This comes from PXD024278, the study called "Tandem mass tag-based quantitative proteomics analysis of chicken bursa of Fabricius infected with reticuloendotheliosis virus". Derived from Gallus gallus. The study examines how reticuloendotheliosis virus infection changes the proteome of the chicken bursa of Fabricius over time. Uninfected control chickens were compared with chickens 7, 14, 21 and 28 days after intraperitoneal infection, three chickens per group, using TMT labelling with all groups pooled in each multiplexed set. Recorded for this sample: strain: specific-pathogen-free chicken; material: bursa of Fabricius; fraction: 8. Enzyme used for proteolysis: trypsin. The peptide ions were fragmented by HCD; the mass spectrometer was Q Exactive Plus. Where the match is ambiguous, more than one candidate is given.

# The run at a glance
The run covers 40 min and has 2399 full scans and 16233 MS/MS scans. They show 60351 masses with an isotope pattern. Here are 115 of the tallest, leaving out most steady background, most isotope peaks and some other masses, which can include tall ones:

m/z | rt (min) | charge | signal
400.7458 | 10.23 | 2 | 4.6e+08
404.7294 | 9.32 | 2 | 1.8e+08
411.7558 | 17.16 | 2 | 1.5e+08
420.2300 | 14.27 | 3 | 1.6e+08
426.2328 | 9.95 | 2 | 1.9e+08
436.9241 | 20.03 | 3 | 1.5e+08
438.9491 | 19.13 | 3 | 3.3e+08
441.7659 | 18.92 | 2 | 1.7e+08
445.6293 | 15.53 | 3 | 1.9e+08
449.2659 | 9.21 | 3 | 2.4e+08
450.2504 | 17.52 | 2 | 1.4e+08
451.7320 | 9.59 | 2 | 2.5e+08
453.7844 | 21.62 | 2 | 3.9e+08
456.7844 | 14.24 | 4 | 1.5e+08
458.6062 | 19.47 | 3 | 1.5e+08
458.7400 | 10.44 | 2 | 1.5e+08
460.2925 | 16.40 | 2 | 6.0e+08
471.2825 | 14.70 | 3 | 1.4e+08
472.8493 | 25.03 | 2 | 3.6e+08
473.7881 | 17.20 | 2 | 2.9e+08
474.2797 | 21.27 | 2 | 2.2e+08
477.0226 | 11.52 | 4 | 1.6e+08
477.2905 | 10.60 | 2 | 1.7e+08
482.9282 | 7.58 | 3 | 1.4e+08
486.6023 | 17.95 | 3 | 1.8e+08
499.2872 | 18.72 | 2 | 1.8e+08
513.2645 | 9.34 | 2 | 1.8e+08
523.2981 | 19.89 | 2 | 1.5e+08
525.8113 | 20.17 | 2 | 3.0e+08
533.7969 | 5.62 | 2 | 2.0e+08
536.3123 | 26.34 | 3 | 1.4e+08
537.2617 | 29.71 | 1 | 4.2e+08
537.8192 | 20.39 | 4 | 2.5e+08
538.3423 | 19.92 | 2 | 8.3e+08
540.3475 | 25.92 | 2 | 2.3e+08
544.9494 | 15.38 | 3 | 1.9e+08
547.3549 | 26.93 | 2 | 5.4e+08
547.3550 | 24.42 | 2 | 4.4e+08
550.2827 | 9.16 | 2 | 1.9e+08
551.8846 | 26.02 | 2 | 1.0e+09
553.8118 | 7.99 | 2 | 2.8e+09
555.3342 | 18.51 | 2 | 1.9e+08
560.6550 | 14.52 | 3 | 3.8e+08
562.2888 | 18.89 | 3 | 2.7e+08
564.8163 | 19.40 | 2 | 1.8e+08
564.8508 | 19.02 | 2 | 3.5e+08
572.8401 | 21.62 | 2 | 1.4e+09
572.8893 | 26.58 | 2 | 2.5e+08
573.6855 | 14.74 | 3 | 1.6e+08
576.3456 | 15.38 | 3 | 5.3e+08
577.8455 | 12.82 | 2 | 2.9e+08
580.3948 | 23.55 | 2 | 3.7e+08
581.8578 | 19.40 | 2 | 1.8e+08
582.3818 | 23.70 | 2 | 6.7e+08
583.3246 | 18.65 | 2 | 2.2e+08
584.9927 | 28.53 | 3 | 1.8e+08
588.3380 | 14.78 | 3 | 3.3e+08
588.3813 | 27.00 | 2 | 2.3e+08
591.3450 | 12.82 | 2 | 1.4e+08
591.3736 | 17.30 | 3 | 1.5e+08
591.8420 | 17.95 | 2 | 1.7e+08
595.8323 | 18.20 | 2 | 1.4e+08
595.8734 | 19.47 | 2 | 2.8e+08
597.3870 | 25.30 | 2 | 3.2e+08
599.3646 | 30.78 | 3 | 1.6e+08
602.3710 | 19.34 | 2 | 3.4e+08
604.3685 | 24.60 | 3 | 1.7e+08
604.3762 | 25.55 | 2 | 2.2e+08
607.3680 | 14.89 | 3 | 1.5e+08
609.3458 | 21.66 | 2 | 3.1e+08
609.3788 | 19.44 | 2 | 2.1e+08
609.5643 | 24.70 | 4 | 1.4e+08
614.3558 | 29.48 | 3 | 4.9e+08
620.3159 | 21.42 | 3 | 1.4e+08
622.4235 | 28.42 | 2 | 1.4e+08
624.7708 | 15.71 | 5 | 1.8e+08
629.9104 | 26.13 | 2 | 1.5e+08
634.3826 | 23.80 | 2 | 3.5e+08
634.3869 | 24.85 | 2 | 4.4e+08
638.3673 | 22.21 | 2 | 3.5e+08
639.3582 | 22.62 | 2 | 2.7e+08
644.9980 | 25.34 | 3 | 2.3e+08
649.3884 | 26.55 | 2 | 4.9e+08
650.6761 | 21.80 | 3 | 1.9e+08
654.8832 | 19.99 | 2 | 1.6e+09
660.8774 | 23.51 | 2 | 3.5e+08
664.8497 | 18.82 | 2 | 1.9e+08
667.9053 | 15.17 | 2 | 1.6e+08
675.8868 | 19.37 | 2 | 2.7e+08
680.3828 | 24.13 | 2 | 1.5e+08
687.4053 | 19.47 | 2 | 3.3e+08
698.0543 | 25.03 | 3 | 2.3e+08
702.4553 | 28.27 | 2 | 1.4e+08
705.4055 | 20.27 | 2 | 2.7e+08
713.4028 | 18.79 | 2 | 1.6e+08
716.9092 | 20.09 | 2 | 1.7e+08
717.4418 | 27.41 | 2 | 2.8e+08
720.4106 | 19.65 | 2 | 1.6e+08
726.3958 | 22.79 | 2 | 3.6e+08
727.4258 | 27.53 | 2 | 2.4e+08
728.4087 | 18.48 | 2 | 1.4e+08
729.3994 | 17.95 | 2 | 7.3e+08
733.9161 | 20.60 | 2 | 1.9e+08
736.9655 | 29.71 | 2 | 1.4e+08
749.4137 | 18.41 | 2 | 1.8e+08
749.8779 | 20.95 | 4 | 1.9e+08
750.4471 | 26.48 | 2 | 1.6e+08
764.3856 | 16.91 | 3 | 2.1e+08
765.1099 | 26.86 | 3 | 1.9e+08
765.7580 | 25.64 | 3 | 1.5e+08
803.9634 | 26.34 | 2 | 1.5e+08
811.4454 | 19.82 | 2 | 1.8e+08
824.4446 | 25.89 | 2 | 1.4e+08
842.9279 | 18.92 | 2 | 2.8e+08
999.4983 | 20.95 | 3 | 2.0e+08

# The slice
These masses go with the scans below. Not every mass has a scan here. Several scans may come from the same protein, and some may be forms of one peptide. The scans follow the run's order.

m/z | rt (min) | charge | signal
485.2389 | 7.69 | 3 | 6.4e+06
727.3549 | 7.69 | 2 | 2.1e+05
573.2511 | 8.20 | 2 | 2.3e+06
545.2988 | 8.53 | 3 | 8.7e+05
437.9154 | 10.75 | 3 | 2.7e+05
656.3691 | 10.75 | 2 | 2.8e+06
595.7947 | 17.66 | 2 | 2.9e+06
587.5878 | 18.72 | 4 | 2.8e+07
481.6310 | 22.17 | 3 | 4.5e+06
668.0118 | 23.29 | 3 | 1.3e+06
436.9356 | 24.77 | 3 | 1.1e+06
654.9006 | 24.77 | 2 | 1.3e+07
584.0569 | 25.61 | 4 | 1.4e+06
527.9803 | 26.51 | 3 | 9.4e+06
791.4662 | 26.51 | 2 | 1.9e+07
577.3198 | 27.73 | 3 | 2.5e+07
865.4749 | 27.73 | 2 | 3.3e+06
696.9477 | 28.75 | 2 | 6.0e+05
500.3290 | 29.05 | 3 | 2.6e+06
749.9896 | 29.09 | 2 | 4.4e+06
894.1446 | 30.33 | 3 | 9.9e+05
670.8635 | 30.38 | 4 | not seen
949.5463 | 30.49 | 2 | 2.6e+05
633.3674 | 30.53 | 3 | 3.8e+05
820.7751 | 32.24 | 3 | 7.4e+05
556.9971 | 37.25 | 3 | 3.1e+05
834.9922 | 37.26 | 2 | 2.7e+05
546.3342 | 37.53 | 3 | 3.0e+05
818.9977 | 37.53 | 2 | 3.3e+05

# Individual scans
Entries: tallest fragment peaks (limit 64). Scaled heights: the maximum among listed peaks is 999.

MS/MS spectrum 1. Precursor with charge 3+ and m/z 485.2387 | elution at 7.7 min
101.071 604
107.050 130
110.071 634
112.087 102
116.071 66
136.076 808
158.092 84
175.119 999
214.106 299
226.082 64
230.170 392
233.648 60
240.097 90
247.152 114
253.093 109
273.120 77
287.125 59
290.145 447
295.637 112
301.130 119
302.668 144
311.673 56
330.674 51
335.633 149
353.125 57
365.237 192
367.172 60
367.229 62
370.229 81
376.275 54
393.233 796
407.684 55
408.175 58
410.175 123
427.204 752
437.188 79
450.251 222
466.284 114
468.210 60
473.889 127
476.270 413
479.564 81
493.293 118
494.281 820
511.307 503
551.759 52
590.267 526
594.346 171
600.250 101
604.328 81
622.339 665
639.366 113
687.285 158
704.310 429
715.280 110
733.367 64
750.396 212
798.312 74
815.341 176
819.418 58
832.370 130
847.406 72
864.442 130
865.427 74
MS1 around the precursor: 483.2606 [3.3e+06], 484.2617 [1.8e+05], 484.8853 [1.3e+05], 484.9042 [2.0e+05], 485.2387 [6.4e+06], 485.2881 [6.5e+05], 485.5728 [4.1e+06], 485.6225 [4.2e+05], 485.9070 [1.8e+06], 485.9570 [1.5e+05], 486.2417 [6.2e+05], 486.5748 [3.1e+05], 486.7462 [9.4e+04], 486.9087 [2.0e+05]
Assigned peaks:
101.07: immonium Q
110.07: immonium H
112.09: immonium R-NH3
136.08: immonium Y
158.09: y_1-NH3
175.12: y_1
214.11: y_3 2+
230.17: whole tag
253.09: int. HD
273.12: y_2-NH3
287.13: y_4-NH3 2+
290.15: y_2
295.64: y_4 2+
301.13: int. YH
365.24: a_1
393.23: b_1
407.68: y_6-H2O 2+
408.18: y_6-NH3 2+
410.18: y_3-NH3
427.20: y_3
466.28: a_2
476.27: b_2-H2O
479.56: precursor-NH3 3+
494.28: b_2
590.27: y_4
594.35: a_3
604.33: b_3-H2O
622.34: b_3
687.29: y_5-NH3
704.31: y_5
733.37: b_4-NH3
750.40: b_4
815.34: y_6-NH3
832.37: y_6
847.41: b_5-NH3
864.44: b_5
Candidate: [+229.1629]-YTQQNYHDR [99%]
From: GTP-binding protein 4 (GTPBP4, A0A8V0XI23)

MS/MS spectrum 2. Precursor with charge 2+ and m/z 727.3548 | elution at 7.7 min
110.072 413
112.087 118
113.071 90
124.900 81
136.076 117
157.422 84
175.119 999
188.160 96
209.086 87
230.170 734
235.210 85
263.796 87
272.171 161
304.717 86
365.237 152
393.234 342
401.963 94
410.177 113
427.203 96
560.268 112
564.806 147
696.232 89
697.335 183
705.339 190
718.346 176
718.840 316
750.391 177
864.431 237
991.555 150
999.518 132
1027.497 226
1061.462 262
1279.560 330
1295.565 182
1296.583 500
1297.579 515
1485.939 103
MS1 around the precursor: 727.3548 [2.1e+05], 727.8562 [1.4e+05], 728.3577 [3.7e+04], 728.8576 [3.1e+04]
The same neutral mass as scan 1, at another charge and at about the same time. The peaks in common include scan 1's b_1, b_4, b_5, y_1 and y_3.
Assigned peaks:
110.07: immonium H
112.09: immonium R-NH3
136.08: immonium Y
175.12: y_1
230.17: whole tag
365.24: a_1
393.23: b_1
410.18: y_3-NH3
427.20: y_3
718.35: precursor-H2O 2+
718.84: precursor-NH3 2+
750.39: b_4
864.43: b_5
1027.50: b_6
1061.46: y_8
1279.56: b_8
Candidate: [+229.1629]-YTQQNYHDR [95%]
From: GTP-binding protein 4 (GTPBP4, A0A8V0XI23)

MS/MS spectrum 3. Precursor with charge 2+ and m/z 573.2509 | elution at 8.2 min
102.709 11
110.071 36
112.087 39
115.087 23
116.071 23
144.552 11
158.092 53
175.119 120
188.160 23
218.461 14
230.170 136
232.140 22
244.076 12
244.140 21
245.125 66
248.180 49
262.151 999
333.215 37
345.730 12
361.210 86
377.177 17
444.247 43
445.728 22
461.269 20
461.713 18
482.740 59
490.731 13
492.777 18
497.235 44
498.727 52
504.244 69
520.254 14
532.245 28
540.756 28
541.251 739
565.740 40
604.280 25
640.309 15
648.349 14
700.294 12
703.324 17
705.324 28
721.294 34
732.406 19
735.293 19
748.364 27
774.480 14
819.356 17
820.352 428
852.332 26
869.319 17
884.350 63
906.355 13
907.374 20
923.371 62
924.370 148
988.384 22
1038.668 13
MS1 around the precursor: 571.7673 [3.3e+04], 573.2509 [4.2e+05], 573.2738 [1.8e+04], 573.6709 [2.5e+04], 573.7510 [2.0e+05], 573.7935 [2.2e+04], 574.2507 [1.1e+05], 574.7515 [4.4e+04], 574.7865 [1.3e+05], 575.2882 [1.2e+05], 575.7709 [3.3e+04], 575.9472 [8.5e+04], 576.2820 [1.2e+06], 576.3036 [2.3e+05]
Assigned peaks:
112.09: immonium R-NH3
158.09: y_1-NH3
175.12: y_1
230.17: whole tag
244.14: y_2-H2O
245.13: y_2-NH3
262.15: y_2
333.22: a_1
361.21: b_1
377.18: y_3
444.25: b_2-CH4SO
541.25: precursor-CH4SO 2+
604.28: b_3-CH4SO
705.32: b_4-CH4SO
721.29: y_6-CH4SO
820.35: b_5-CH4SO
884.35: b_5
Candidate: [+229.1629]-MM[+15.9949]C[+57.0215]TDSR [55%]
From: Complement factor D (CFD, A0A8V1A987), if the peptide is right

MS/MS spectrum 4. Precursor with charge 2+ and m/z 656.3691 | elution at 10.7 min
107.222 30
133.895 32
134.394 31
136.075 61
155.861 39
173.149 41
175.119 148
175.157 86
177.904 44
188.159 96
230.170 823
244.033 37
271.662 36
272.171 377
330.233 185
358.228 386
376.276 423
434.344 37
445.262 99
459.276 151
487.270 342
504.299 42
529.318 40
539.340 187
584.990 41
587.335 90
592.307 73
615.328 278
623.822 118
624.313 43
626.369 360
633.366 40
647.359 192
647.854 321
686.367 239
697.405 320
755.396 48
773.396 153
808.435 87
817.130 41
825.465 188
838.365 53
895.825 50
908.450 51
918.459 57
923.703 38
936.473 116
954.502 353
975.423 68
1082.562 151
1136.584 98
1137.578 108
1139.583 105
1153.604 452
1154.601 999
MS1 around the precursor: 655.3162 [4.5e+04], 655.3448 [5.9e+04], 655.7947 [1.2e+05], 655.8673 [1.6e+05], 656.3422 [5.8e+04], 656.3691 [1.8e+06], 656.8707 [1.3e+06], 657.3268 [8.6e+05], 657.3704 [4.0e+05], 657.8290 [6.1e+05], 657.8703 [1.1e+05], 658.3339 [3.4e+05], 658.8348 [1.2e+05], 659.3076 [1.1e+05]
Assigned peaks:
136.08: immonium Y
230.17: whole tag
330.23: a_1
358.23: b_1
376.28: y_1
459.28: a_2
487.27: b_2
539.34: y_2
587.34: a_3
615.33: b_3
626.37: y_3
647.36: precursor-H2O 2+
647.85: precursor-NH3 2+
686.37: b_4
697.41: y_4
755.40: b_5-H2O
773.40: b_5
808.44: y_5-NH3
825.47: y_5
918.46: b_6-H2O
954.50: y_6
Candidate: [+229.1629]-QEQASYK[+229.1629] [99%]
From: Structural maintenance of chromosomes protein 2 (SMC2, Q90988)

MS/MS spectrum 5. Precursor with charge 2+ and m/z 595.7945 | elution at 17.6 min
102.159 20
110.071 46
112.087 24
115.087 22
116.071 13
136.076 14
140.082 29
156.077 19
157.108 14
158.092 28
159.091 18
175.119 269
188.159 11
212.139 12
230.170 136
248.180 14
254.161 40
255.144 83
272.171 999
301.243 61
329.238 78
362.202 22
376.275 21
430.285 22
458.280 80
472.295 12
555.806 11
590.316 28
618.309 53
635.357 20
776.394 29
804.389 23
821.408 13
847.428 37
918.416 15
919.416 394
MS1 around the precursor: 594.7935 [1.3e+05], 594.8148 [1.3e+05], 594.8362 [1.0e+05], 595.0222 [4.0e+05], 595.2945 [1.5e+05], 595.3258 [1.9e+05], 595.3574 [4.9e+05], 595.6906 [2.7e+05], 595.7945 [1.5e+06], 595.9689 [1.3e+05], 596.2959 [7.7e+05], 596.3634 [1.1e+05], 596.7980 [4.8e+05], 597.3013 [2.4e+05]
Assigned peaks:
112.09: immonium R-NH3
157.11: y_1-H2O
158.09: y_1-NH3
159.09: immonium W
175.12: y_1
230.17: whole tag
254.16: y_2-H2O
255.14: y_2-NH3
272.17: y_2
301.24: a_1
329.24: b_1
430.29: a_2
458.28: b_2
590.32: a_3
618.31: b_3
776.39: a_4
804.39: b_4
919.42: b_5
Candidate: [+229.1629]-VEC[+57.0215]WDPR [98%]
From: Nucleolar protein 10 (NOL10, E1BXP3)

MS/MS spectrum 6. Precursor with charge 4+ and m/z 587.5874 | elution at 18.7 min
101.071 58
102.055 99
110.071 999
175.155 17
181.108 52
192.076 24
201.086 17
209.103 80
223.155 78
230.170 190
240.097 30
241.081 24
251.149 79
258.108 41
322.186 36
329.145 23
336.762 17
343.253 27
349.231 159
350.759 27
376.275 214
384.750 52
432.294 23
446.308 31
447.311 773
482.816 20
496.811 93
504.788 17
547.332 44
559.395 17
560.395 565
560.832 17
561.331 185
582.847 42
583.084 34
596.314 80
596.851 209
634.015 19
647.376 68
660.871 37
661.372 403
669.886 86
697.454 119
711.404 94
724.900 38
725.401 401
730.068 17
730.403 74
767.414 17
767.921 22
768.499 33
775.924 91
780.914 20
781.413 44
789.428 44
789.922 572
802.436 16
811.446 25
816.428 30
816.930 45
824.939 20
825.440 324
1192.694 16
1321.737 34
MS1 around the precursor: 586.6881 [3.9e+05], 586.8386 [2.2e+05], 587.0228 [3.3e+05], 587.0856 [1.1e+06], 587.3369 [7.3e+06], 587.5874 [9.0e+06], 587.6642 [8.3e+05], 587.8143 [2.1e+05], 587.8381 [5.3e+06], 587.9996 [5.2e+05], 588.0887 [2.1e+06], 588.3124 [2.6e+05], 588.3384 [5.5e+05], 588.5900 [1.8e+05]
Assigned peaks:
101.07: immonium Q
102.06: immonium E
110.07: immonium H
181.11: int. AH-CO
201.09: int. EA
209.10: int. AH
223.16: int. HL-CO
230.17: whole tag
240.10: int. EQ-H2O
251.15: int. HL
258.11: int. EQ
322.19: int. AHL
329.15: int. AEQ
343.25: b_1
349.23: y_4 2+
350.76: b_2 2+
376.28: y_1
384.75: y_5 2+
432.29: b_3 2+
447.31: y_2
496.81: b_4 2+
504.79: y_7-NH3 2+
560.40: y_3
561.33: b_5 2+
583.08: precursor-NH3 4+
596.31: b_11 3+
596.85: b_6 2+
634.02: b_12 3+
661.37: b_7 2+
697.45: y_4
725.40: b_8 2+
780.91: b_9-H2O 2+
781.41: b_9-NH3 2+
789.92: b_9 2+
816.43: b_10-H2O 2+
816.93: b_10-NH3 2+
825.44: b_10 2+
1192.69: b_6
1321.74: b_7
Candidate: [+229.1629]-LK[+229.1629]YEEAEQEAHLAK[+229.1629] with an M+1 precursor [99%]
From: Structural maintenance of chromosomes protein 2 (SMC2, Q90988)

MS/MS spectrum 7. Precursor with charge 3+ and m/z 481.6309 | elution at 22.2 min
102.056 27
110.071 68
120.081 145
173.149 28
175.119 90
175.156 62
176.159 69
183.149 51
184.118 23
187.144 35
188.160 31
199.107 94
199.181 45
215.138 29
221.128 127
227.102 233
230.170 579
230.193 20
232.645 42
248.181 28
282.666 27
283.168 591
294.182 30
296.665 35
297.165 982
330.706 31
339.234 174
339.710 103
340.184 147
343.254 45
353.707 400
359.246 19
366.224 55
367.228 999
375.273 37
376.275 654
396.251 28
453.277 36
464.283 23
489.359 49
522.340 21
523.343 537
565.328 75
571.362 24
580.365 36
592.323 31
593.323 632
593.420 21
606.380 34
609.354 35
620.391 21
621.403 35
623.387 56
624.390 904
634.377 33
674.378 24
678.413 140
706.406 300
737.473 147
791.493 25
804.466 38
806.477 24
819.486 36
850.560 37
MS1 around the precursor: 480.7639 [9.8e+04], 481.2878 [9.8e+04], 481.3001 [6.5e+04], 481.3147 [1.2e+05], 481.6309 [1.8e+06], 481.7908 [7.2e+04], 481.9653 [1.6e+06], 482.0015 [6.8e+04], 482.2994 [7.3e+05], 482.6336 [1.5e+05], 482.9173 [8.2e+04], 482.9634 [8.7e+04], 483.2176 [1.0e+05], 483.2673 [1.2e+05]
Assigned peaks:
102.06: immonium E
110.07: immonium H
120.08: immonium F
184.12: b_1 2+
187.14: int. IT-CO
199.11: int. PE-CO
215.14: int. IT
227.10: int. PE
230.17: whole tag
232.65: b_2 2+
297.17: b_3 2+
339.23: a_1
340.18: int. PEL
353.71: b_4 2+
359.25: y_1-NH3
367.23: b_1
376.28: y_1
464.28: b_2
523.34: y_2
565.33: a_3
593.32: b_3
606.38: y_3-H2O
624.39: y_3
678.41: a_4
706.41: b_4
737.47: y_4
791.49: a_5
819.49: b_5
850.56: y_5
Candidate: [+229.1629]-HPELITFK[+229.1629] [99%]
From: TBC1 domain family member 23 (TBC1D23, A0A8V0XMM0)

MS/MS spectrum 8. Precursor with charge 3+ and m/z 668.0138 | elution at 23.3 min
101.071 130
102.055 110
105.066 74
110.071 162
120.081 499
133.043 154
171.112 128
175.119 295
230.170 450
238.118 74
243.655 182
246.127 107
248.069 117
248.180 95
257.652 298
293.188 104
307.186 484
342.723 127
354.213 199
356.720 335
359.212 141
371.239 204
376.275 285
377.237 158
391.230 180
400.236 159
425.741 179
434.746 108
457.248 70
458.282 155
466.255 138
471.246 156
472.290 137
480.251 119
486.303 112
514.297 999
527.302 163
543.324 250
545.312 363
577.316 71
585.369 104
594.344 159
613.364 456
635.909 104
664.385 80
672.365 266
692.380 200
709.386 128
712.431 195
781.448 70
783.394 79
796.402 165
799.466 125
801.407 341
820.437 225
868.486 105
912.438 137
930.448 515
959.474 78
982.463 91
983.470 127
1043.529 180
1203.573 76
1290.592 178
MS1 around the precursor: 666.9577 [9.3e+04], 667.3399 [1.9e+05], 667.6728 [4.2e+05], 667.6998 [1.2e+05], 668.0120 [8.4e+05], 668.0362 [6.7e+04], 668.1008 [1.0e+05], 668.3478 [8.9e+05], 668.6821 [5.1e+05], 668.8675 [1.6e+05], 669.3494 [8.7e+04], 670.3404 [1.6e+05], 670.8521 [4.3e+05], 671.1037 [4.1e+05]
Assigned peaks:
102.06: immonium E
110.07: immonium H
120.08: immonium F
133.04: immonium C(cam)
175.12: y_1
230.17: whole tag
248.07: int. SC[+57.0215]
257.65: b_2 2+
307.19: b_3 2+
354.21: y_3-NH3
356.72: b_4 2+
371.24: y_3
377.24: b_1
391.23: b_5-H2O 2+
400.24: b_5 2+
471.25: b_6-H2O 2+
472.29: y_4
480.25: b_6 2+
486.30: a_2
514.30: b_2
543.32: y_5
585.37: a_3
613.36: b_3
672.37: y_6
712.43: b_4
781.45: b_5-H2O
783.39: y_7-H2O
799.47: b_5
801.41: y_7
912.44: y_8-H2O
930.45: y_8
1043.53: y_9
1203.57: y_10
1290.59: y_11
Candidate: [+229.1629]-FHVVSC[+57.0215]IEEEATPVR [99%]
From: Katanin p80 WD40 repeat-containing subunit B1 (KATNB1, Q5ZIU8)

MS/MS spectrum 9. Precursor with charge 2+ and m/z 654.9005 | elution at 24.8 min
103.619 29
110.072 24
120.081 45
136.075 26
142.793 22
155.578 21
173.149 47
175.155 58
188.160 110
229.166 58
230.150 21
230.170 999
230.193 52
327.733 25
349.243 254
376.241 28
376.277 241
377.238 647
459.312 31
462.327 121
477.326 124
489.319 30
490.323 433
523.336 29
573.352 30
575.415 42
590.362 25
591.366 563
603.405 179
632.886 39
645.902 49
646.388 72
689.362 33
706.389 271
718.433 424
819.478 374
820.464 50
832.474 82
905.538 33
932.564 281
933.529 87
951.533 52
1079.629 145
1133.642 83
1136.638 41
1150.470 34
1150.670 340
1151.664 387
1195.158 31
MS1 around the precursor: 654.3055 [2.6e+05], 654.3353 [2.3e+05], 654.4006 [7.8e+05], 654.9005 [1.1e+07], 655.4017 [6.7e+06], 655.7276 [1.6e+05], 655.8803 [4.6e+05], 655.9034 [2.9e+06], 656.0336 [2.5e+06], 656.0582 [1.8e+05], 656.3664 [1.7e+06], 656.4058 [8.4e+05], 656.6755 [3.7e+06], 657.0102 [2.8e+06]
Assigned peaks:
120.08: immonium F
230.17: whole tag
349.24: a_1
376.28: y_1
377.24: b_1
459.31: y_2-H2O
462.33: a_2
477.33: y_2
490.32: b_2
573.35: y_3-H2O
575.42: a_3
591.37: y_3
603.41: b_3
645.90: precursor-H2O 2+
646.39: precursor-NH3 2+
689.36: y_4-NH3
706.39: y_4
718.43: b_4
819.48: y_5
832.47: b_5
932.56: y_6
933.53: b_6
Candidate: [+229.1629]-FIIDNTK[+229.1629] [90%]
From: Phospholipase A-2-activating protein (PLAA, A0A8V0XVG5)

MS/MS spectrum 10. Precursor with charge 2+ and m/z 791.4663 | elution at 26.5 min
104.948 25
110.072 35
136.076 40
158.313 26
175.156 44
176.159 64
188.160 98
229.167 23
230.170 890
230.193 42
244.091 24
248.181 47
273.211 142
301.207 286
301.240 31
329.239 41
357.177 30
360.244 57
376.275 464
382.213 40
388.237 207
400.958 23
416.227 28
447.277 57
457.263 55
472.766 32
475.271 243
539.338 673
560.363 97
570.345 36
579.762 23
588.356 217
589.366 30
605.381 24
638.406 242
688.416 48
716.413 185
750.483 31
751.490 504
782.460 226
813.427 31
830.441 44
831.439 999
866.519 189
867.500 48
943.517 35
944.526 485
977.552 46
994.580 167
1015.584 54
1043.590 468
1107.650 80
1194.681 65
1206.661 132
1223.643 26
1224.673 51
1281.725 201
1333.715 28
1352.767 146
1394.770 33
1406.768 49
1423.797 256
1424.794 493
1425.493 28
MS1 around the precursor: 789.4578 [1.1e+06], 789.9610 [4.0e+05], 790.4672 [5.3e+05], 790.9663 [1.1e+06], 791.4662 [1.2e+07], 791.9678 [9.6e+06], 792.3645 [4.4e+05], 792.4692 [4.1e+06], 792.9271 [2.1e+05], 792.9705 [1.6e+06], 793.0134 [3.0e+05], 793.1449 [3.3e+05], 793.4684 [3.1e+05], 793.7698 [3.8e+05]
Assigned peaks:
136.08: immonium Y
230.17: whole tag
244.09: int. QD
273.21: a_1
301.21: b_1
357.18: int. LQD
360.24: a_2
376.28: y_1
388.24: b_2
447.28: a_3
457.26: b_3-H2O
475.27: b_3
539.34: y_2
560.36: a_4
570.35: b_4-H2O
588.36: b_4
638.41: y_3
688.42: a_5
716.41: b_5
751.49: y_4
782.46: precursor-H2O 2+
813.43: b_6-H2O
831.44: b_6
866.52: y_5
944.53: b_7
977.55: y_6-NH3
994.58: y_6
1043.59: b_8
1107.65: y_7
1194.68: y_8
1206.66: b_9
1281.73: y_9
Candidate: [+229.1629]-ASSLQDLVYK[+229.1629] [99%]
From: Structural maintenance of chromosomes protein 2 (SMC2, Q90988)

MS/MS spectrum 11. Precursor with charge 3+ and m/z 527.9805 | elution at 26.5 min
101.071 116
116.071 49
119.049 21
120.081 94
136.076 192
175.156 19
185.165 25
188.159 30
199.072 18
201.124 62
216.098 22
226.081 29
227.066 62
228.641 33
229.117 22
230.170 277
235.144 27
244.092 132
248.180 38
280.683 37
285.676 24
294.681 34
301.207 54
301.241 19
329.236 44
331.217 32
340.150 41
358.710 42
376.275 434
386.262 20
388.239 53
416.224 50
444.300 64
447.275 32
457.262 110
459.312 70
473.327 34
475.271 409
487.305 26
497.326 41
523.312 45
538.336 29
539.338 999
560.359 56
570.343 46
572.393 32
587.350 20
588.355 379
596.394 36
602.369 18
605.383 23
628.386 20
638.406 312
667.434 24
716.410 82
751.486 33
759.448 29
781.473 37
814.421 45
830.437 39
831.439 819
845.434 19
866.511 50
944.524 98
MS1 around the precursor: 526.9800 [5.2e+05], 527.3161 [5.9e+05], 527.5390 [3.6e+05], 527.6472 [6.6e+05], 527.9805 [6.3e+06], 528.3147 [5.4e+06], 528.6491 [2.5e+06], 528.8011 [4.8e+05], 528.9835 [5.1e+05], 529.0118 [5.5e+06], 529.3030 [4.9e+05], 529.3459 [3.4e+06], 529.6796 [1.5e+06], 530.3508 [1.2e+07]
The same neutral mass as scan 10, at another charge and at about the same time. The peaks in common include scan 10's b_5, b_6, b_7, y_1, y_2, y_3, y_4 and y_5.
Assigned peaks:
101.07: immonium Q
136.08: immonium Y
201.12: int. SL
216.10: int. QD-CO
229.12: int. DL
230.17: whole tag
244.09: int. QD
301.21: b_1
376.28: y_1
388.24: b_2
447.28: a_3
457.26: b_3-H2O
475.27: b_3
539.34: y_2
560.36: a_4
570.34: b_4-H2O
588.36: b_4
638.41: y_3
716.41: b_5
751.49: y_4
831.44: b_6
866.51: y_5
944.52: b_7
Candidate: [+229.1629]-ASSLQDLVYK[+229.1629] [99%]
From: Structural maintenance of chromosomes protein 2 (SMC2, Q90988)

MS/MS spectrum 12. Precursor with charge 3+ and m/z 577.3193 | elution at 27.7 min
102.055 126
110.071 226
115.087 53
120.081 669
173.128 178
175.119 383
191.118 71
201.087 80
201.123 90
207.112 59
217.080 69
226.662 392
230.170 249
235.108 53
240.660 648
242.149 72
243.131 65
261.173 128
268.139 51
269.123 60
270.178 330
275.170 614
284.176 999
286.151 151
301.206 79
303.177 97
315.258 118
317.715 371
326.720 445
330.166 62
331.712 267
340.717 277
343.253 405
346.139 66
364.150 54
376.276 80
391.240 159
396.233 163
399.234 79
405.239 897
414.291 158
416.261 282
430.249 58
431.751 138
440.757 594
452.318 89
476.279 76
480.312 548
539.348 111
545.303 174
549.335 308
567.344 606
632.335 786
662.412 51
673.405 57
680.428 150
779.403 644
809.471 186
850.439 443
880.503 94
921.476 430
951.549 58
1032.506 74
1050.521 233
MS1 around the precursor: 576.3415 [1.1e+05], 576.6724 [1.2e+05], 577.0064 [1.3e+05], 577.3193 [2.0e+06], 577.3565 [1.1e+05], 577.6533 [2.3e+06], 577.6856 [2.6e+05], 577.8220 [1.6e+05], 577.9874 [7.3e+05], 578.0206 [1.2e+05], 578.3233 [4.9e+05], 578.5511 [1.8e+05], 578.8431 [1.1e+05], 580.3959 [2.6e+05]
Assigned peaks:
102.06: immonium E
110.07: immonium H
120.08: immonium F
173.13: int. SL-CO
175.12: y_1
201.09: int. EA
201.12: int. SL
207.11: int. FS-CO
217.08: int. SE
230.17: whole tag
235.11: int. FS
240.66: b_2 2+
242.15: int. LQ
243.13: int. LE
275.17: b_3-H2O 2+
284.18: b_3 2+
286.15: y_2-NH3
303.18: y_2
315.26: a_1
330.17: int. SLE
331.71: b_4-H2O 2+
340.72: b_4 2+
343.25: b_1
346.14: int. FSE-H2O
364.15: int. FSE
396.23: b_5-H2O 2+
399.23: y_3-NH3
405.24: b_5 2+
416.26: y_3
431.75: b_6-H2O 2+
440.76: b_6 2+
452.32: a_2
476.28: b_7 2+
480.31: b_2
539.35: a_3
545.30: y_4
549.34: b_3-H2O
567.34: b_3
632.34: y_5
662.41: b_4-H2O
680.43: b_4
779.40: y_6
809.47: b_5
850.44: y_7
880.50: b_6
921.48: y_8
951.55: b_7
1032.51: y_9-H2O
1050.52: y_9
Candidate: [+229.1629]-LHSLEAAFSELQR [99%]
From: Structural maintenance of chromosomes protein 2 (SMC2, Q90988)

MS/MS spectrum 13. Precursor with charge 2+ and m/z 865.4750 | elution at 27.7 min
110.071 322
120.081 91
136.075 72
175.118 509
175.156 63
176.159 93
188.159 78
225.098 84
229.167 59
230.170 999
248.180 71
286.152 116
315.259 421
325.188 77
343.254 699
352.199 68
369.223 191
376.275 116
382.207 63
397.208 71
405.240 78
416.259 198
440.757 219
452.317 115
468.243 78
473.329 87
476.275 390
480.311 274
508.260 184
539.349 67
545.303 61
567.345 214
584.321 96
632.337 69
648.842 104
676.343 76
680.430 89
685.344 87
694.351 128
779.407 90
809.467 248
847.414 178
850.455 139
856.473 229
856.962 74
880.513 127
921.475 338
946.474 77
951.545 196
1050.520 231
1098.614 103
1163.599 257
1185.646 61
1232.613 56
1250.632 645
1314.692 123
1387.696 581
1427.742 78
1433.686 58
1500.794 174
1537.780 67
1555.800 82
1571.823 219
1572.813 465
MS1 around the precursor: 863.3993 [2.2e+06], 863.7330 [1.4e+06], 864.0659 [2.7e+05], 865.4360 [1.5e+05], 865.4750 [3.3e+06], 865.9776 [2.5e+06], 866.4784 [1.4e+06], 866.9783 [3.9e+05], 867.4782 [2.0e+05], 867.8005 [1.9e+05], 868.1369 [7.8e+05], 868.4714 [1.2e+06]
The same neutral mass as scan 12, in a different charge state and at about the same time. Shared peaks include that scan's y_1, y_3, y_4, y_5, y_6, y_7, y_8 and y_9.
Assigned peaks:
110.07: immonium H
120.08: immonium F
175.12: y_1
225.10: int. HS
230.17: whole tag
286.15: y_2-NH3
315.26: a_1
343.25: b_1
416.26: y_3
440.76: b_6 2+
452.32: a_2
476.28: b_7 2+
480.31: b_2
539.35: a_3
545.30: y_4
567.35: b_3
584.32: b_9-H2O 2+
632.34: y_5
648.84: b_10-H2O 2+
680.43: b_4
685.34: y_12-H2O 2+
694.35: y_12 2+
779.41: y_6
809.47: b_5
850.46: y_7
856.47: precursor-H2O 2+
856.96: precursor-NH3 2+
880.51: b_6
921.48: y_8
951.55: b_7
1050.52: y_9
1098.61: b_8
1163.60: y_10
1185.65: b_9
1232.61: y_11-H2O
1250.63: y_11
1314.69: b_10
1387.70: y_12
Candidate: [+229.1629]-LHSLEAAFSELQR [99%]
From: Structural maintenance of chromosomes protein 2 (SMC2, Q90988)

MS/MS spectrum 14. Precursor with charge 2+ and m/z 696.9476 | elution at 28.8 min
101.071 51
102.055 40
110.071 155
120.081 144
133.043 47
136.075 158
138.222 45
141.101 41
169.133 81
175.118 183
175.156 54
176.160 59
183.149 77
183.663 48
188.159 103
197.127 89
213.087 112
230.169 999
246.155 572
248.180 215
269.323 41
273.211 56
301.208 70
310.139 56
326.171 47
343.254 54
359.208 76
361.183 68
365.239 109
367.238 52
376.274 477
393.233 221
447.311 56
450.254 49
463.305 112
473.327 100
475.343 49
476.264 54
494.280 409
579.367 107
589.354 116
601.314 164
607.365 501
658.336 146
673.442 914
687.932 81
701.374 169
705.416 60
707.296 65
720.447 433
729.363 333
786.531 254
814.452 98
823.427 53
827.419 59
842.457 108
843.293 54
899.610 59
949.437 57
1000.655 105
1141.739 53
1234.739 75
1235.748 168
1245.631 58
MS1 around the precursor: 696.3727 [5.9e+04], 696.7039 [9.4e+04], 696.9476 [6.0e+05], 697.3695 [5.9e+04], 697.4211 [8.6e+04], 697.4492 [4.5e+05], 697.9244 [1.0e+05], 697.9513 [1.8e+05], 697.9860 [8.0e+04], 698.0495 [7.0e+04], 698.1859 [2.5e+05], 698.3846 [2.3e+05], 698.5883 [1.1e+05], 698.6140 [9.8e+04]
Assigned peaks:
136.08: immonium Y
230.17: whole tag
365.24: a_1
376.27: y_1
393.23: b_1
463.31: y_2
476.26: b_2-H2O
494.28: b_2
579.37: a_3
589.35: b_3-H2O
607.37: b_3
673.44: y_4
687.93: precursor-H2O 2+
720.45: b_4
786.53: y_5
899.61: y_6
1000.66: y_7
Candidate: [+229.1629]-YTIIPLSK[+229.1629] [99%]
From: Structural maintenance of chromosomes protein 2 (SMC2, Q90988)

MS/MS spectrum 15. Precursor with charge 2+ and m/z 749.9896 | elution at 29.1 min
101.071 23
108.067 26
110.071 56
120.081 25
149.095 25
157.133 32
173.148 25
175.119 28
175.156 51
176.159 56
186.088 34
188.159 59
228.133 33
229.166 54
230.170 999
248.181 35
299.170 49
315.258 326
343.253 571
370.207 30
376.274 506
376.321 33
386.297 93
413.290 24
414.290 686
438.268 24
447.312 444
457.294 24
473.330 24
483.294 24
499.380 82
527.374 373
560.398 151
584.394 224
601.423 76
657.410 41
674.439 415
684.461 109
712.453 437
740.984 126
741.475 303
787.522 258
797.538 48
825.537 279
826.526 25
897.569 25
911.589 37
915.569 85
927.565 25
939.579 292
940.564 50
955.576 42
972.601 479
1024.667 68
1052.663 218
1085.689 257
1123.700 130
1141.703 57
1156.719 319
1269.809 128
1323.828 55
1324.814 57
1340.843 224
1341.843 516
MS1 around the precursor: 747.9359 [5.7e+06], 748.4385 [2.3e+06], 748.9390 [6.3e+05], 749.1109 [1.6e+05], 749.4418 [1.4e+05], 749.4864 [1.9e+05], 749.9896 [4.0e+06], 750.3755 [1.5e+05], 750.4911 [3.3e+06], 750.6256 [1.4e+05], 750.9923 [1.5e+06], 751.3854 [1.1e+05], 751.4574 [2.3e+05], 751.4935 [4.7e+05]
Assigned peaks:
101.07: immonium Q
186.09: int. GQ
228.13: int. IN
230.17: whole tag
299.17: int. LGQ
315.26: a_1
343.25: b_1
370.21: int. ALGQ
376.27: y_1
386.30: a_2
414.29: b_2
447.31: y_2
499.38: a_3
527.37: b_3
560.40: y_3
584.39: b_4
657.41: y_4-NH3
674.44: y_4
684.46: a_5
712.45: b_5
740.98: precursor-H2O 2+
741.48: precursor-NH3 2+
787.52: y_5
797.54: a_6
825.54: b_6
911.59: a_7
939.58: b_7
955.58: y_7-NH3
972.60: y_7
1024.67: a_8
1052.66: b_8
1085.69: y_8
1123.70: b_9
1156.72: y_9
Candidate: [+229.1629]-LALGQINIAK[+229.1629] [99%]
From: GTP-binding protein 4 (GTPBP4, A0A8V0XI23)

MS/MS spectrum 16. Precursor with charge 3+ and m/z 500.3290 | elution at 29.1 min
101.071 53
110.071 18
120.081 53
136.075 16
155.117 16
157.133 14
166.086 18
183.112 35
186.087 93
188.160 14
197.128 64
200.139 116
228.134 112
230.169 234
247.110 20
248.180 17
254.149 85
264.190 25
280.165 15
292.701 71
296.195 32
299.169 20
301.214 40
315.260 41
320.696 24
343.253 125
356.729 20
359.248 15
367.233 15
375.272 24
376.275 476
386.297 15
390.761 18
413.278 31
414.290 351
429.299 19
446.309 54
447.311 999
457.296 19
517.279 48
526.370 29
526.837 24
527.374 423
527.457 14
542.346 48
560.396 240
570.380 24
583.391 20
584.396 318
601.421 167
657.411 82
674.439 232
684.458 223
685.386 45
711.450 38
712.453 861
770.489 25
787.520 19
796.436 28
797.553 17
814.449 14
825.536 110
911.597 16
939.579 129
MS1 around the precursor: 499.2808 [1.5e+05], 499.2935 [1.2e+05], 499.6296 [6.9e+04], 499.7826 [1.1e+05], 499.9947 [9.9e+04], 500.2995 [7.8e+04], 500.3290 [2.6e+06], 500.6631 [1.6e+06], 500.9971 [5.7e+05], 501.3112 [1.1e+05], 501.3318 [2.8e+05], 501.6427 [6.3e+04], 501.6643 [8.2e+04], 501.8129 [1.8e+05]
Same neutral mass as scan 15, in a different charge state and at about the same time. Shared peaks include that scan's b_5, b_6, b_7, y_1, y_2, y_3, y_4 and y_5.
Assigned peaks:
101.07: immonium Q
186.09: int. GQ
200.14: int. IN-CO
228.13: int. IN
230.17: whole tag
299.17: int. LGQ
315.26: a_1
343.25: b_1
359.25: y_1-NH3
376.28: y_1
386.30: a_2
414.29: b_2
429.30: y_2-H2O
447.31: y_2
527.37: b_3
560.40: y_3
584.40: b_4
657.41: y_4-NH3
674.44: y_4
684.46: a_5
712.45: b_5
770.49: y_5-NH3
787.52: y_5
825.54: b_6
939.58: b_7
Candidate: [+229.1629]-LALGQINIAK[+229.1629] [99%]
From: GTP-binding protein 4 (GTPBP4, A0A8V0XI23)

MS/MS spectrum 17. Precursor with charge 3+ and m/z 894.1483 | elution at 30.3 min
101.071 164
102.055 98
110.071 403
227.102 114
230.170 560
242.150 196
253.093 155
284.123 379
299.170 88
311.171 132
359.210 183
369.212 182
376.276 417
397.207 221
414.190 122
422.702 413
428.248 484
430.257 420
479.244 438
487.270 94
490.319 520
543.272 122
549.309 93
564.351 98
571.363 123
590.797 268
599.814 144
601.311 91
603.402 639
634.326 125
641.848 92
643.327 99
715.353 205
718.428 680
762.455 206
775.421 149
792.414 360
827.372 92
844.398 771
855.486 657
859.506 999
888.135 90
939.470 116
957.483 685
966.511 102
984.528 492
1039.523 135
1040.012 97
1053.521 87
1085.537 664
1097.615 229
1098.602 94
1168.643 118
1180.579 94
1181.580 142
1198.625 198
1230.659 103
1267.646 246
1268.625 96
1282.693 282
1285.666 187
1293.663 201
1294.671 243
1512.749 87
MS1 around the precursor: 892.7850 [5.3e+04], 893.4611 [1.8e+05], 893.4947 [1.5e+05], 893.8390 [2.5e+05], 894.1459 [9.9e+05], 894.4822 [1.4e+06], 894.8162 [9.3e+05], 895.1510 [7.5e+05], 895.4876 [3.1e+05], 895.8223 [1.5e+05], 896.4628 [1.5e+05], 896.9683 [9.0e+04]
Assigned peaks:
101.07: immonium Q
102.06: immonium E
110.07: immonium H
230.17: whole tag
242.15: int. LQ
253.09: int. HD
299.17: int. INA
359.21: b_1
376.28: y_1
428.25: y_5 2+
487.27: b_2
490.32: y_2
549.31: y_7 2+
601.31: b_3
603.40: y_3
641.85: y_9 2+
715.35: b_4
718.43: y_4
827.37: b_5-NH3
844.40: b_5
855.49: y_5
888.14: precursor-H2O 3+
939.47: b_6-H2O
957.48: b_6
966.51: y_6-H2O
984.53: y_6
1039.52: b_16 2+
1085.54: b_7
1097.62: y_7
1168.64: y_8
1181.58: b_8-NH3
1198.63: b_8
1267.65: b_9-H2O
1268.63: b_9-NH3
1282.69: y_9
1285.67: b_9
Candidate: [+229.1629]-EQNNELQLSINALEHDINK[+229.1629] [99%]
From: Structural maintenance of chromosomes protein 2 (SMC2, Q90988)

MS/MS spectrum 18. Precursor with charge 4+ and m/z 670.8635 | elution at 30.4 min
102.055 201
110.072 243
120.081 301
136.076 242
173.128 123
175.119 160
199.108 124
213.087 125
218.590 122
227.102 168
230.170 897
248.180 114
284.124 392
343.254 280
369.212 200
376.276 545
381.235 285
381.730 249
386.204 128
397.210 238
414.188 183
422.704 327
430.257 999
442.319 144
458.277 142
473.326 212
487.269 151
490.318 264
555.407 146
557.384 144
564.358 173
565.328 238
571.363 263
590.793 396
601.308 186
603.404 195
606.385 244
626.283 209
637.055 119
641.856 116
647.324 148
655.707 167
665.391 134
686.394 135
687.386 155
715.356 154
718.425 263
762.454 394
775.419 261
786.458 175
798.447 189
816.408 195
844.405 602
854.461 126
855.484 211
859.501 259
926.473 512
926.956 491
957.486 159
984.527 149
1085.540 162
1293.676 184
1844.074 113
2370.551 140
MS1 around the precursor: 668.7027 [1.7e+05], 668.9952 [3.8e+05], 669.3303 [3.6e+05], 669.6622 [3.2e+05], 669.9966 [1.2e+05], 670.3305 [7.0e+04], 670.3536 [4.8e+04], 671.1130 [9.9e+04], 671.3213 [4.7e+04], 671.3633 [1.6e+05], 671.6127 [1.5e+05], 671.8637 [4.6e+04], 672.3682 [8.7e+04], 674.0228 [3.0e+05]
Same neutral mass as scan 17, in a different charge state and at about the same time. Shared peaks include scan 17's b_7, y_1, y_2, y_3, y_4, y_5, y_6 and y_9 2+.
Assigned peaks:
102.06: immonium E
110.07: immonium H
230.17: whole tag
376.28: y_1
386.20: int. SINA
487.27: b_2
490.32: y_2
601.31: b_3
603.40: y_3
641.86: y_9 2+
715.36: b_4
718.43: y_4
798.45: y_12 2+
816.41: a_5
844.41: b_5
855.48: y_5
957.49: b_6
984.53: y_6
1085.54: b_7
Candidate: [+229.1629]-EQNNELQLSINALEHDINK[+229.1629] [99%]
From: Structural maintenance of chromosomes protein 2 (SMC2, Q90988)

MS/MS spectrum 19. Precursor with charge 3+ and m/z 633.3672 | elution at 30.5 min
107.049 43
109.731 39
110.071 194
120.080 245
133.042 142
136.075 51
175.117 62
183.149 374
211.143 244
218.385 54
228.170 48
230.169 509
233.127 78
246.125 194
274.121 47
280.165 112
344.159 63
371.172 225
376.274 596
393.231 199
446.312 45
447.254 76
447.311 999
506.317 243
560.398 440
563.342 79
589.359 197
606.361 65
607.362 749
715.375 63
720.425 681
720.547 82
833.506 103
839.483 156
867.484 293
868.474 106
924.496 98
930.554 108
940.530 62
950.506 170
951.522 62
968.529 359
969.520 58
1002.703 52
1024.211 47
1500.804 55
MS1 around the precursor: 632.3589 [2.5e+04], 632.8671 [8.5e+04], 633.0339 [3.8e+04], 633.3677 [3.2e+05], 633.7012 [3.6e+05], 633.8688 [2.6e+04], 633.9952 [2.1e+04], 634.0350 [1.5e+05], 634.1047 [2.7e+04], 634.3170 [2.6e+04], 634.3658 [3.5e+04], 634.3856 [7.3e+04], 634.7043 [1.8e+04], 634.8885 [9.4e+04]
Assigned peaks:
133.04: immonium C(cam)
136.08: immonium Y
183.15: int. PI-CO
211.14: int. PI
230.17: whole tag
246.13: int. IC[+57.0215]-CO
274.12: int. IC[+57.0215]
371.17: int. PIC[+57.0215]
376.27: y_1
393.23: b_1
447.31: y_2
506.32: b_2
560.40: y_3
589.36: b_3-H2O
607.36: b_3
720.43: y_4
833.51: y_5
839.48: a_5
867.48: b_5
930.55: y_6
940.53: a_6
950.51: b_6-H2O
968.53: b_6
Candidate: [+229.1629]-YLTPYTPIC[+57.0215]IAK[+229.1629] [99%]
From: Xaa-Pro aminopeptidase 1 (XPNPEP1, A0A8V0ZD89)

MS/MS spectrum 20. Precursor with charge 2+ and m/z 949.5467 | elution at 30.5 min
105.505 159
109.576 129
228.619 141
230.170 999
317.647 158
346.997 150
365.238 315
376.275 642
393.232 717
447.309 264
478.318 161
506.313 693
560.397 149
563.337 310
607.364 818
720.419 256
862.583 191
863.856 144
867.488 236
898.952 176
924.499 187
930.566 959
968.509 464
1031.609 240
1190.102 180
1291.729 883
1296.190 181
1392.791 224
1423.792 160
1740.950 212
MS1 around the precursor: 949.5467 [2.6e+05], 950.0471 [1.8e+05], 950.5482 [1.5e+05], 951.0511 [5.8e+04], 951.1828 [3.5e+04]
Same neutral mass as scan 19, in a different charge state and at about the same time. Recurring here: scan 19's b_2, b_3, b_5, y_1, y_2, y_3, y_4 and y_6.
Assigned peaks:
230.17: whole tag
365.24: a_1
376.28: y_1
393.23: b_1
447.31: y_2
478.32: a_2
506.31: b_2
560.40: y_3
607.36: b_3
720.42: y_4
867.49: b_5
930.57: y_6
1031.61: y_7
1291.73: y_9
1392.79: y_10
Candidate: [+229.1629]-YLTPYTPIC[+57.0215]IAK[+229.1629] [99%]
From: Xaa-Pro aminopeptidase 1 (XPNPEP1, A0A8V0ZD89)

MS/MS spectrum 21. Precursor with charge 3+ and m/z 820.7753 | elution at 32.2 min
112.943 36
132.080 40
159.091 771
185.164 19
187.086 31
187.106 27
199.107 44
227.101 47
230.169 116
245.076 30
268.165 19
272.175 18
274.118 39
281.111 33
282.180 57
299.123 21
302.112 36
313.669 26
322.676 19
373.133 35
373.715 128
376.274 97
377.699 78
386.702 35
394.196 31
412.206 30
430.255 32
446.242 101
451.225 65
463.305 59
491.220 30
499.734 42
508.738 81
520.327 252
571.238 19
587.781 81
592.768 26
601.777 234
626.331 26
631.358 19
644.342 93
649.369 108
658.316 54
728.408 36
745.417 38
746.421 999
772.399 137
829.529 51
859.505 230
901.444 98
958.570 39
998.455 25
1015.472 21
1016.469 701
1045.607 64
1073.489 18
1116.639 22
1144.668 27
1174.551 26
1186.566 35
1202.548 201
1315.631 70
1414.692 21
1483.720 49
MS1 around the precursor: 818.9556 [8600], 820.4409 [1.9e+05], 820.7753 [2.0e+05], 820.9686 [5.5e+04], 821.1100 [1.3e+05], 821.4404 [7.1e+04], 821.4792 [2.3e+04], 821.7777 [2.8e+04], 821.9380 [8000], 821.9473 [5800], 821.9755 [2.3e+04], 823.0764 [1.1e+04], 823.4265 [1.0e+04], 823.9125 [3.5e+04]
Assigned peaks:
159.09: immonium W
187.11: int. VS
199.11: int. TP
227.10: int. PE
230.17: whole tag
245.08: int. ED
274.12: int. DW-CO
302.11: int. DW
373.13: int. QED
373.72: y_5 2+
376.27: y_1
430.26: y_6 2+
446.24: b_2
463.31: y_2
520.33: y_3
626.33: b_4-H2O
631.36: y_4-H2O
644.34: b_4
649.37: y_4
728.41: y_5-H2O
746.42: y_5
772.40: b_5
859.51: y_6
901.44: b_6
958.57: y_7
998.46: b_7-H2O
1016.47: b_7
1045.61: y_8
1144.67: y_9
1174.55: a_8
1202.55: b_8
1315.63: b_9
1414.69: b_10
1483.72: b_11-H2O
Candidate: [+229.1629]-DTPTQEDWLVSVLPEGSK[+229.1629] with an M+1 precursor [99%]
From: Xaa-Pro aminopeptidase 1 (XPNPEP1, A0A8V0ZD89)

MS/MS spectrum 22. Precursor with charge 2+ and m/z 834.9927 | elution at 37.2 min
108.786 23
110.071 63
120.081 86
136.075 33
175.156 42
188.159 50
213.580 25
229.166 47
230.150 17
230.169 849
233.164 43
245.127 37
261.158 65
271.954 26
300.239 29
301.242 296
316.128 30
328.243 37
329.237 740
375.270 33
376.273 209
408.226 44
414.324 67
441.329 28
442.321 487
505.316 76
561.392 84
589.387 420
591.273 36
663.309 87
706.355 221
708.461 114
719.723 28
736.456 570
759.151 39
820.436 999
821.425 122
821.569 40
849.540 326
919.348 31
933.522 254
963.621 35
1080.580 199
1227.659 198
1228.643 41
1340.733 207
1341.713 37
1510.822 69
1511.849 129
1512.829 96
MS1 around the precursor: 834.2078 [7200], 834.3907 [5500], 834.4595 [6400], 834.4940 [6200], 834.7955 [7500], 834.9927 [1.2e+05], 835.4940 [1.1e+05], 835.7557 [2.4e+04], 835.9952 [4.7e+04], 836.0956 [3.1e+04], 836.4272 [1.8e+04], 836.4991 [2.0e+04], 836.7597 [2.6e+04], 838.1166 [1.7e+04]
Assigned peaks:
120.08: immonium F
230.17: whole tag
233.16: int. IF-CO
261.16: int. IF
301.24: a_1
316.13: int. PW[+31.9898]
329.24: b_1
376.27: y_1
408.23: int. IFF
414.32: a_2
442.32: b_2
505.32: y_2
561.39: a_3
589.39: b_3
706.36: y_3-NH3
708.46: a_4
736.46: b_4
820.44: y_4
849.54: b_5
933.52: y_5
1080.58: y_6
1227.66: y_7
1340.73: y_8
Candidate: [+229.1629]-VIFFLPW[+31.9898]EK[+229.1629] [90%]
From: Glycerol-3-phosphate dehydrogenase (GPD2, F1NCA2)

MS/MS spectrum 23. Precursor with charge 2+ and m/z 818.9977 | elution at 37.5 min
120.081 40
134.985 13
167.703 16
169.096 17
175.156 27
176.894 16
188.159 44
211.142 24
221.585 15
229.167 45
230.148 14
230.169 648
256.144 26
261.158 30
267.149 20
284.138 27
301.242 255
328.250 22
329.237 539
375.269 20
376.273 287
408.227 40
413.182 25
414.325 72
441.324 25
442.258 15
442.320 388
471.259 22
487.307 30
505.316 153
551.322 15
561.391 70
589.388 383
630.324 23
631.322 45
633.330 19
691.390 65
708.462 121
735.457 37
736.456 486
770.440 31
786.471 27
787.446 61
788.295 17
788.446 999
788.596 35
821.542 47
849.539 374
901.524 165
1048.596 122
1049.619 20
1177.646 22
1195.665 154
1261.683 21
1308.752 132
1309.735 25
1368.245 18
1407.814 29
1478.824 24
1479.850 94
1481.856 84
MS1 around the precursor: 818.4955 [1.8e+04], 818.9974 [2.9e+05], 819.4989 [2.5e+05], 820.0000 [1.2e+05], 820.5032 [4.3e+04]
Relative to scan 22, this peptide measures about 31.99 Da lighter. Shared peaks include that scan's b_1, b_2, b_3, b_4, b_5, y_1 and y_2. Shifted by that mass: scan 22's y_4 to 788.45, y_5 to 901.52, y_6 to 1048.60, y_7 to 1195.67, y_8 to 1308.75.
Assigned peaks:
120.08: immonium F
211.14: int. LP
230.17: whole tag
256.14: int. PW-CO
261.16: int. IF
284.14: int. PW
301.24: a_1
329.24: b_1
376.27: y_1
408.23: int. IFF
413.18: int. PWE
414.33: a_2
442.26: y_5-H2O 2+
442.32: b_2
487.31: y_2-H2O
505.32: y_2
561.39: a_3
589.39: b_3
691.39: y_3
708.46: a_4
736.46: b_4
770.44: y_4-H2O
788.45: y_4
821.54: a_5
849.54: b_5
901.52: y_5
1048.60: y_6
1177.65: y_7-H2O
1195.67: y_7
1308.75: y_8
Candidate: [+229.1629]-VIFFLPWEK[+229.1629] [99%]
From: Glycerol-3-phosphate dehydrogenase (GPD2, F1NCA2)

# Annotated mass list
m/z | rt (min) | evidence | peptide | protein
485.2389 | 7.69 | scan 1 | [+229.1629]-YTQQNYHDR | GTPBP4
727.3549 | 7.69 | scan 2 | [+229.1629]-YTQQNYHDR | GTPBP4
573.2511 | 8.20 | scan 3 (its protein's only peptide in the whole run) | [+229.1629]-MM[+15.9949]C[+57.0215]TDSR (uncertain) | CFD, if the peptide is right (rests on one peptide)
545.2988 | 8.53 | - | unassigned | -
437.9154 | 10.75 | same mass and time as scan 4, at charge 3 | [+229.1629]-QEQASYK[+229.1629] | SMC2
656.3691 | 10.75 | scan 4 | [+229.1629]-QEQASYK[+229.1629] | SMC2
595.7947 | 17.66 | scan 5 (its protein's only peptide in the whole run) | [+229.1629]-VEC[+57.0215]WDPR | NOL10 (rests on one peptide)
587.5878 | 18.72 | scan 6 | [+229.1629]-LK[+229.1629]YEEAEQEAHLAK[+229.1629] with an M+1 precursor | SMC2
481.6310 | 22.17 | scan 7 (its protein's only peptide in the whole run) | [+229.1629]-HPELITFK[+229.1629] | TBC1D23 (rests on one peptide)
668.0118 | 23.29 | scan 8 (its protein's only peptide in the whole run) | [+229.1629]-FHVVSC[+57.0215]IEEEATPVR | KATNB1 (rests on one peptide)
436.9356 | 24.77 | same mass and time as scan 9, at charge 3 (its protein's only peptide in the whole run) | [+229.1629]-FIIDNTK[+229.1629] | PLAA (rests on one peptide)
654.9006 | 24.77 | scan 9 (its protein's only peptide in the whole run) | [+229.1629]-FIIDNTK[+229.1629] | PLAA (rests on one peptide)
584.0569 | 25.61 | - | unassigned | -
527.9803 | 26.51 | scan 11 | [+229.1629]-ASSLQDLVYK[+229.1629] | SMC2
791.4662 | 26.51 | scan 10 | [+229.1629]-ASSLQDLVYK[+229.1629] | SMC2
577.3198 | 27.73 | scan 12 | [+229.1629]-LHSLEAAFSELQR | SMC2
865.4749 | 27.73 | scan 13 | [+229.1629]-LHSLEAAFSELQR | SMC2
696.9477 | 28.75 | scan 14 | [+229.1629]-YTIIPLSK[+229.1629] | SMC2
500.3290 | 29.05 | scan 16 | [+229.1629]-LALGQINIAK[+229.1629] | GTPBP4
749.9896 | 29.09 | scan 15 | [+229.1629]-LALGQINIAK[+229.1629] | GTPBP4
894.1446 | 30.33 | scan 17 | [+229.1629]-EQNNELQLSINALEHDINK[+229.1629] | SMC2
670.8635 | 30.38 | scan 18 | [+229.1629]-EQNNELQLSINALEHDINK[+229.1629] | SMC2
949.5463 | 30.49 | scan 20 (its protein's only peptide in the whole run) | [+229.1629]-YLTPYTPIC[+57.0215]IAK[+229.1629] | XPNPEP1 (rests on one peptide)
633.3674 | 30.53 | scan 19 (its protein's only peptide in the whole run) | [+229.1629]-YLTPYTPIC[+57.0215]IAK[+229.1629] | XPNPEP1 (rests on one peptide)
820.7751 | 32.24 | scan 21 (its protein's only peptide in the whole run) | [+229.1629]-DTPTQEDWLVSVLPEGSK[+229.1629] with an M+1 precursor | XPNPEP1 (rests on one peptide)
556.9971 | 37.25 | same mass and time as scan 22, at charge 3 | [+229.1629]-VIFFLPW[+31.9898]EK[+229.1629] | GPD2
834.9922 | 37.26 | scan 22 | [+229.1629]-VIFFLPW[+31.9898]EK[+229.1629] | GPD2
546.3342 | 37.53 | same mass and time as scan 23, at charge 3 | [+229.1629]-VIFFLPWEK[+229.1629] | GPD2
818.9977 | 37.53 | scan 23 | [+229.1629]-VIFFLPWEK[+229.1629] | GPD2

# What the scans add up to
- Scans 1, 2, 15 and 16: 2 peptides of GTP-binding protein 4 (GTPBP4, A0A8V0XI23). These scans cover residues 53-61 and 94-103 of its 723 residues.
- Scans 4, 6, 10, 11, 12, 13, 14, 17 and 18: 6 peptides of Structural maintenance of chromosomes protein 2 (SMC2, Q90988). These scans cover residues 59-68, 296-308, 468-481, 573-580, 831-837 and 901-919 of its 1189 residues.
- Scans 19, 20 and 21: 2 peptides of Xaa-Pro aminopeptidase 1 (XPNPEP1, A0A8V0ZD89). These scans cover residues 99-116 and 308-319 of its 623 residues.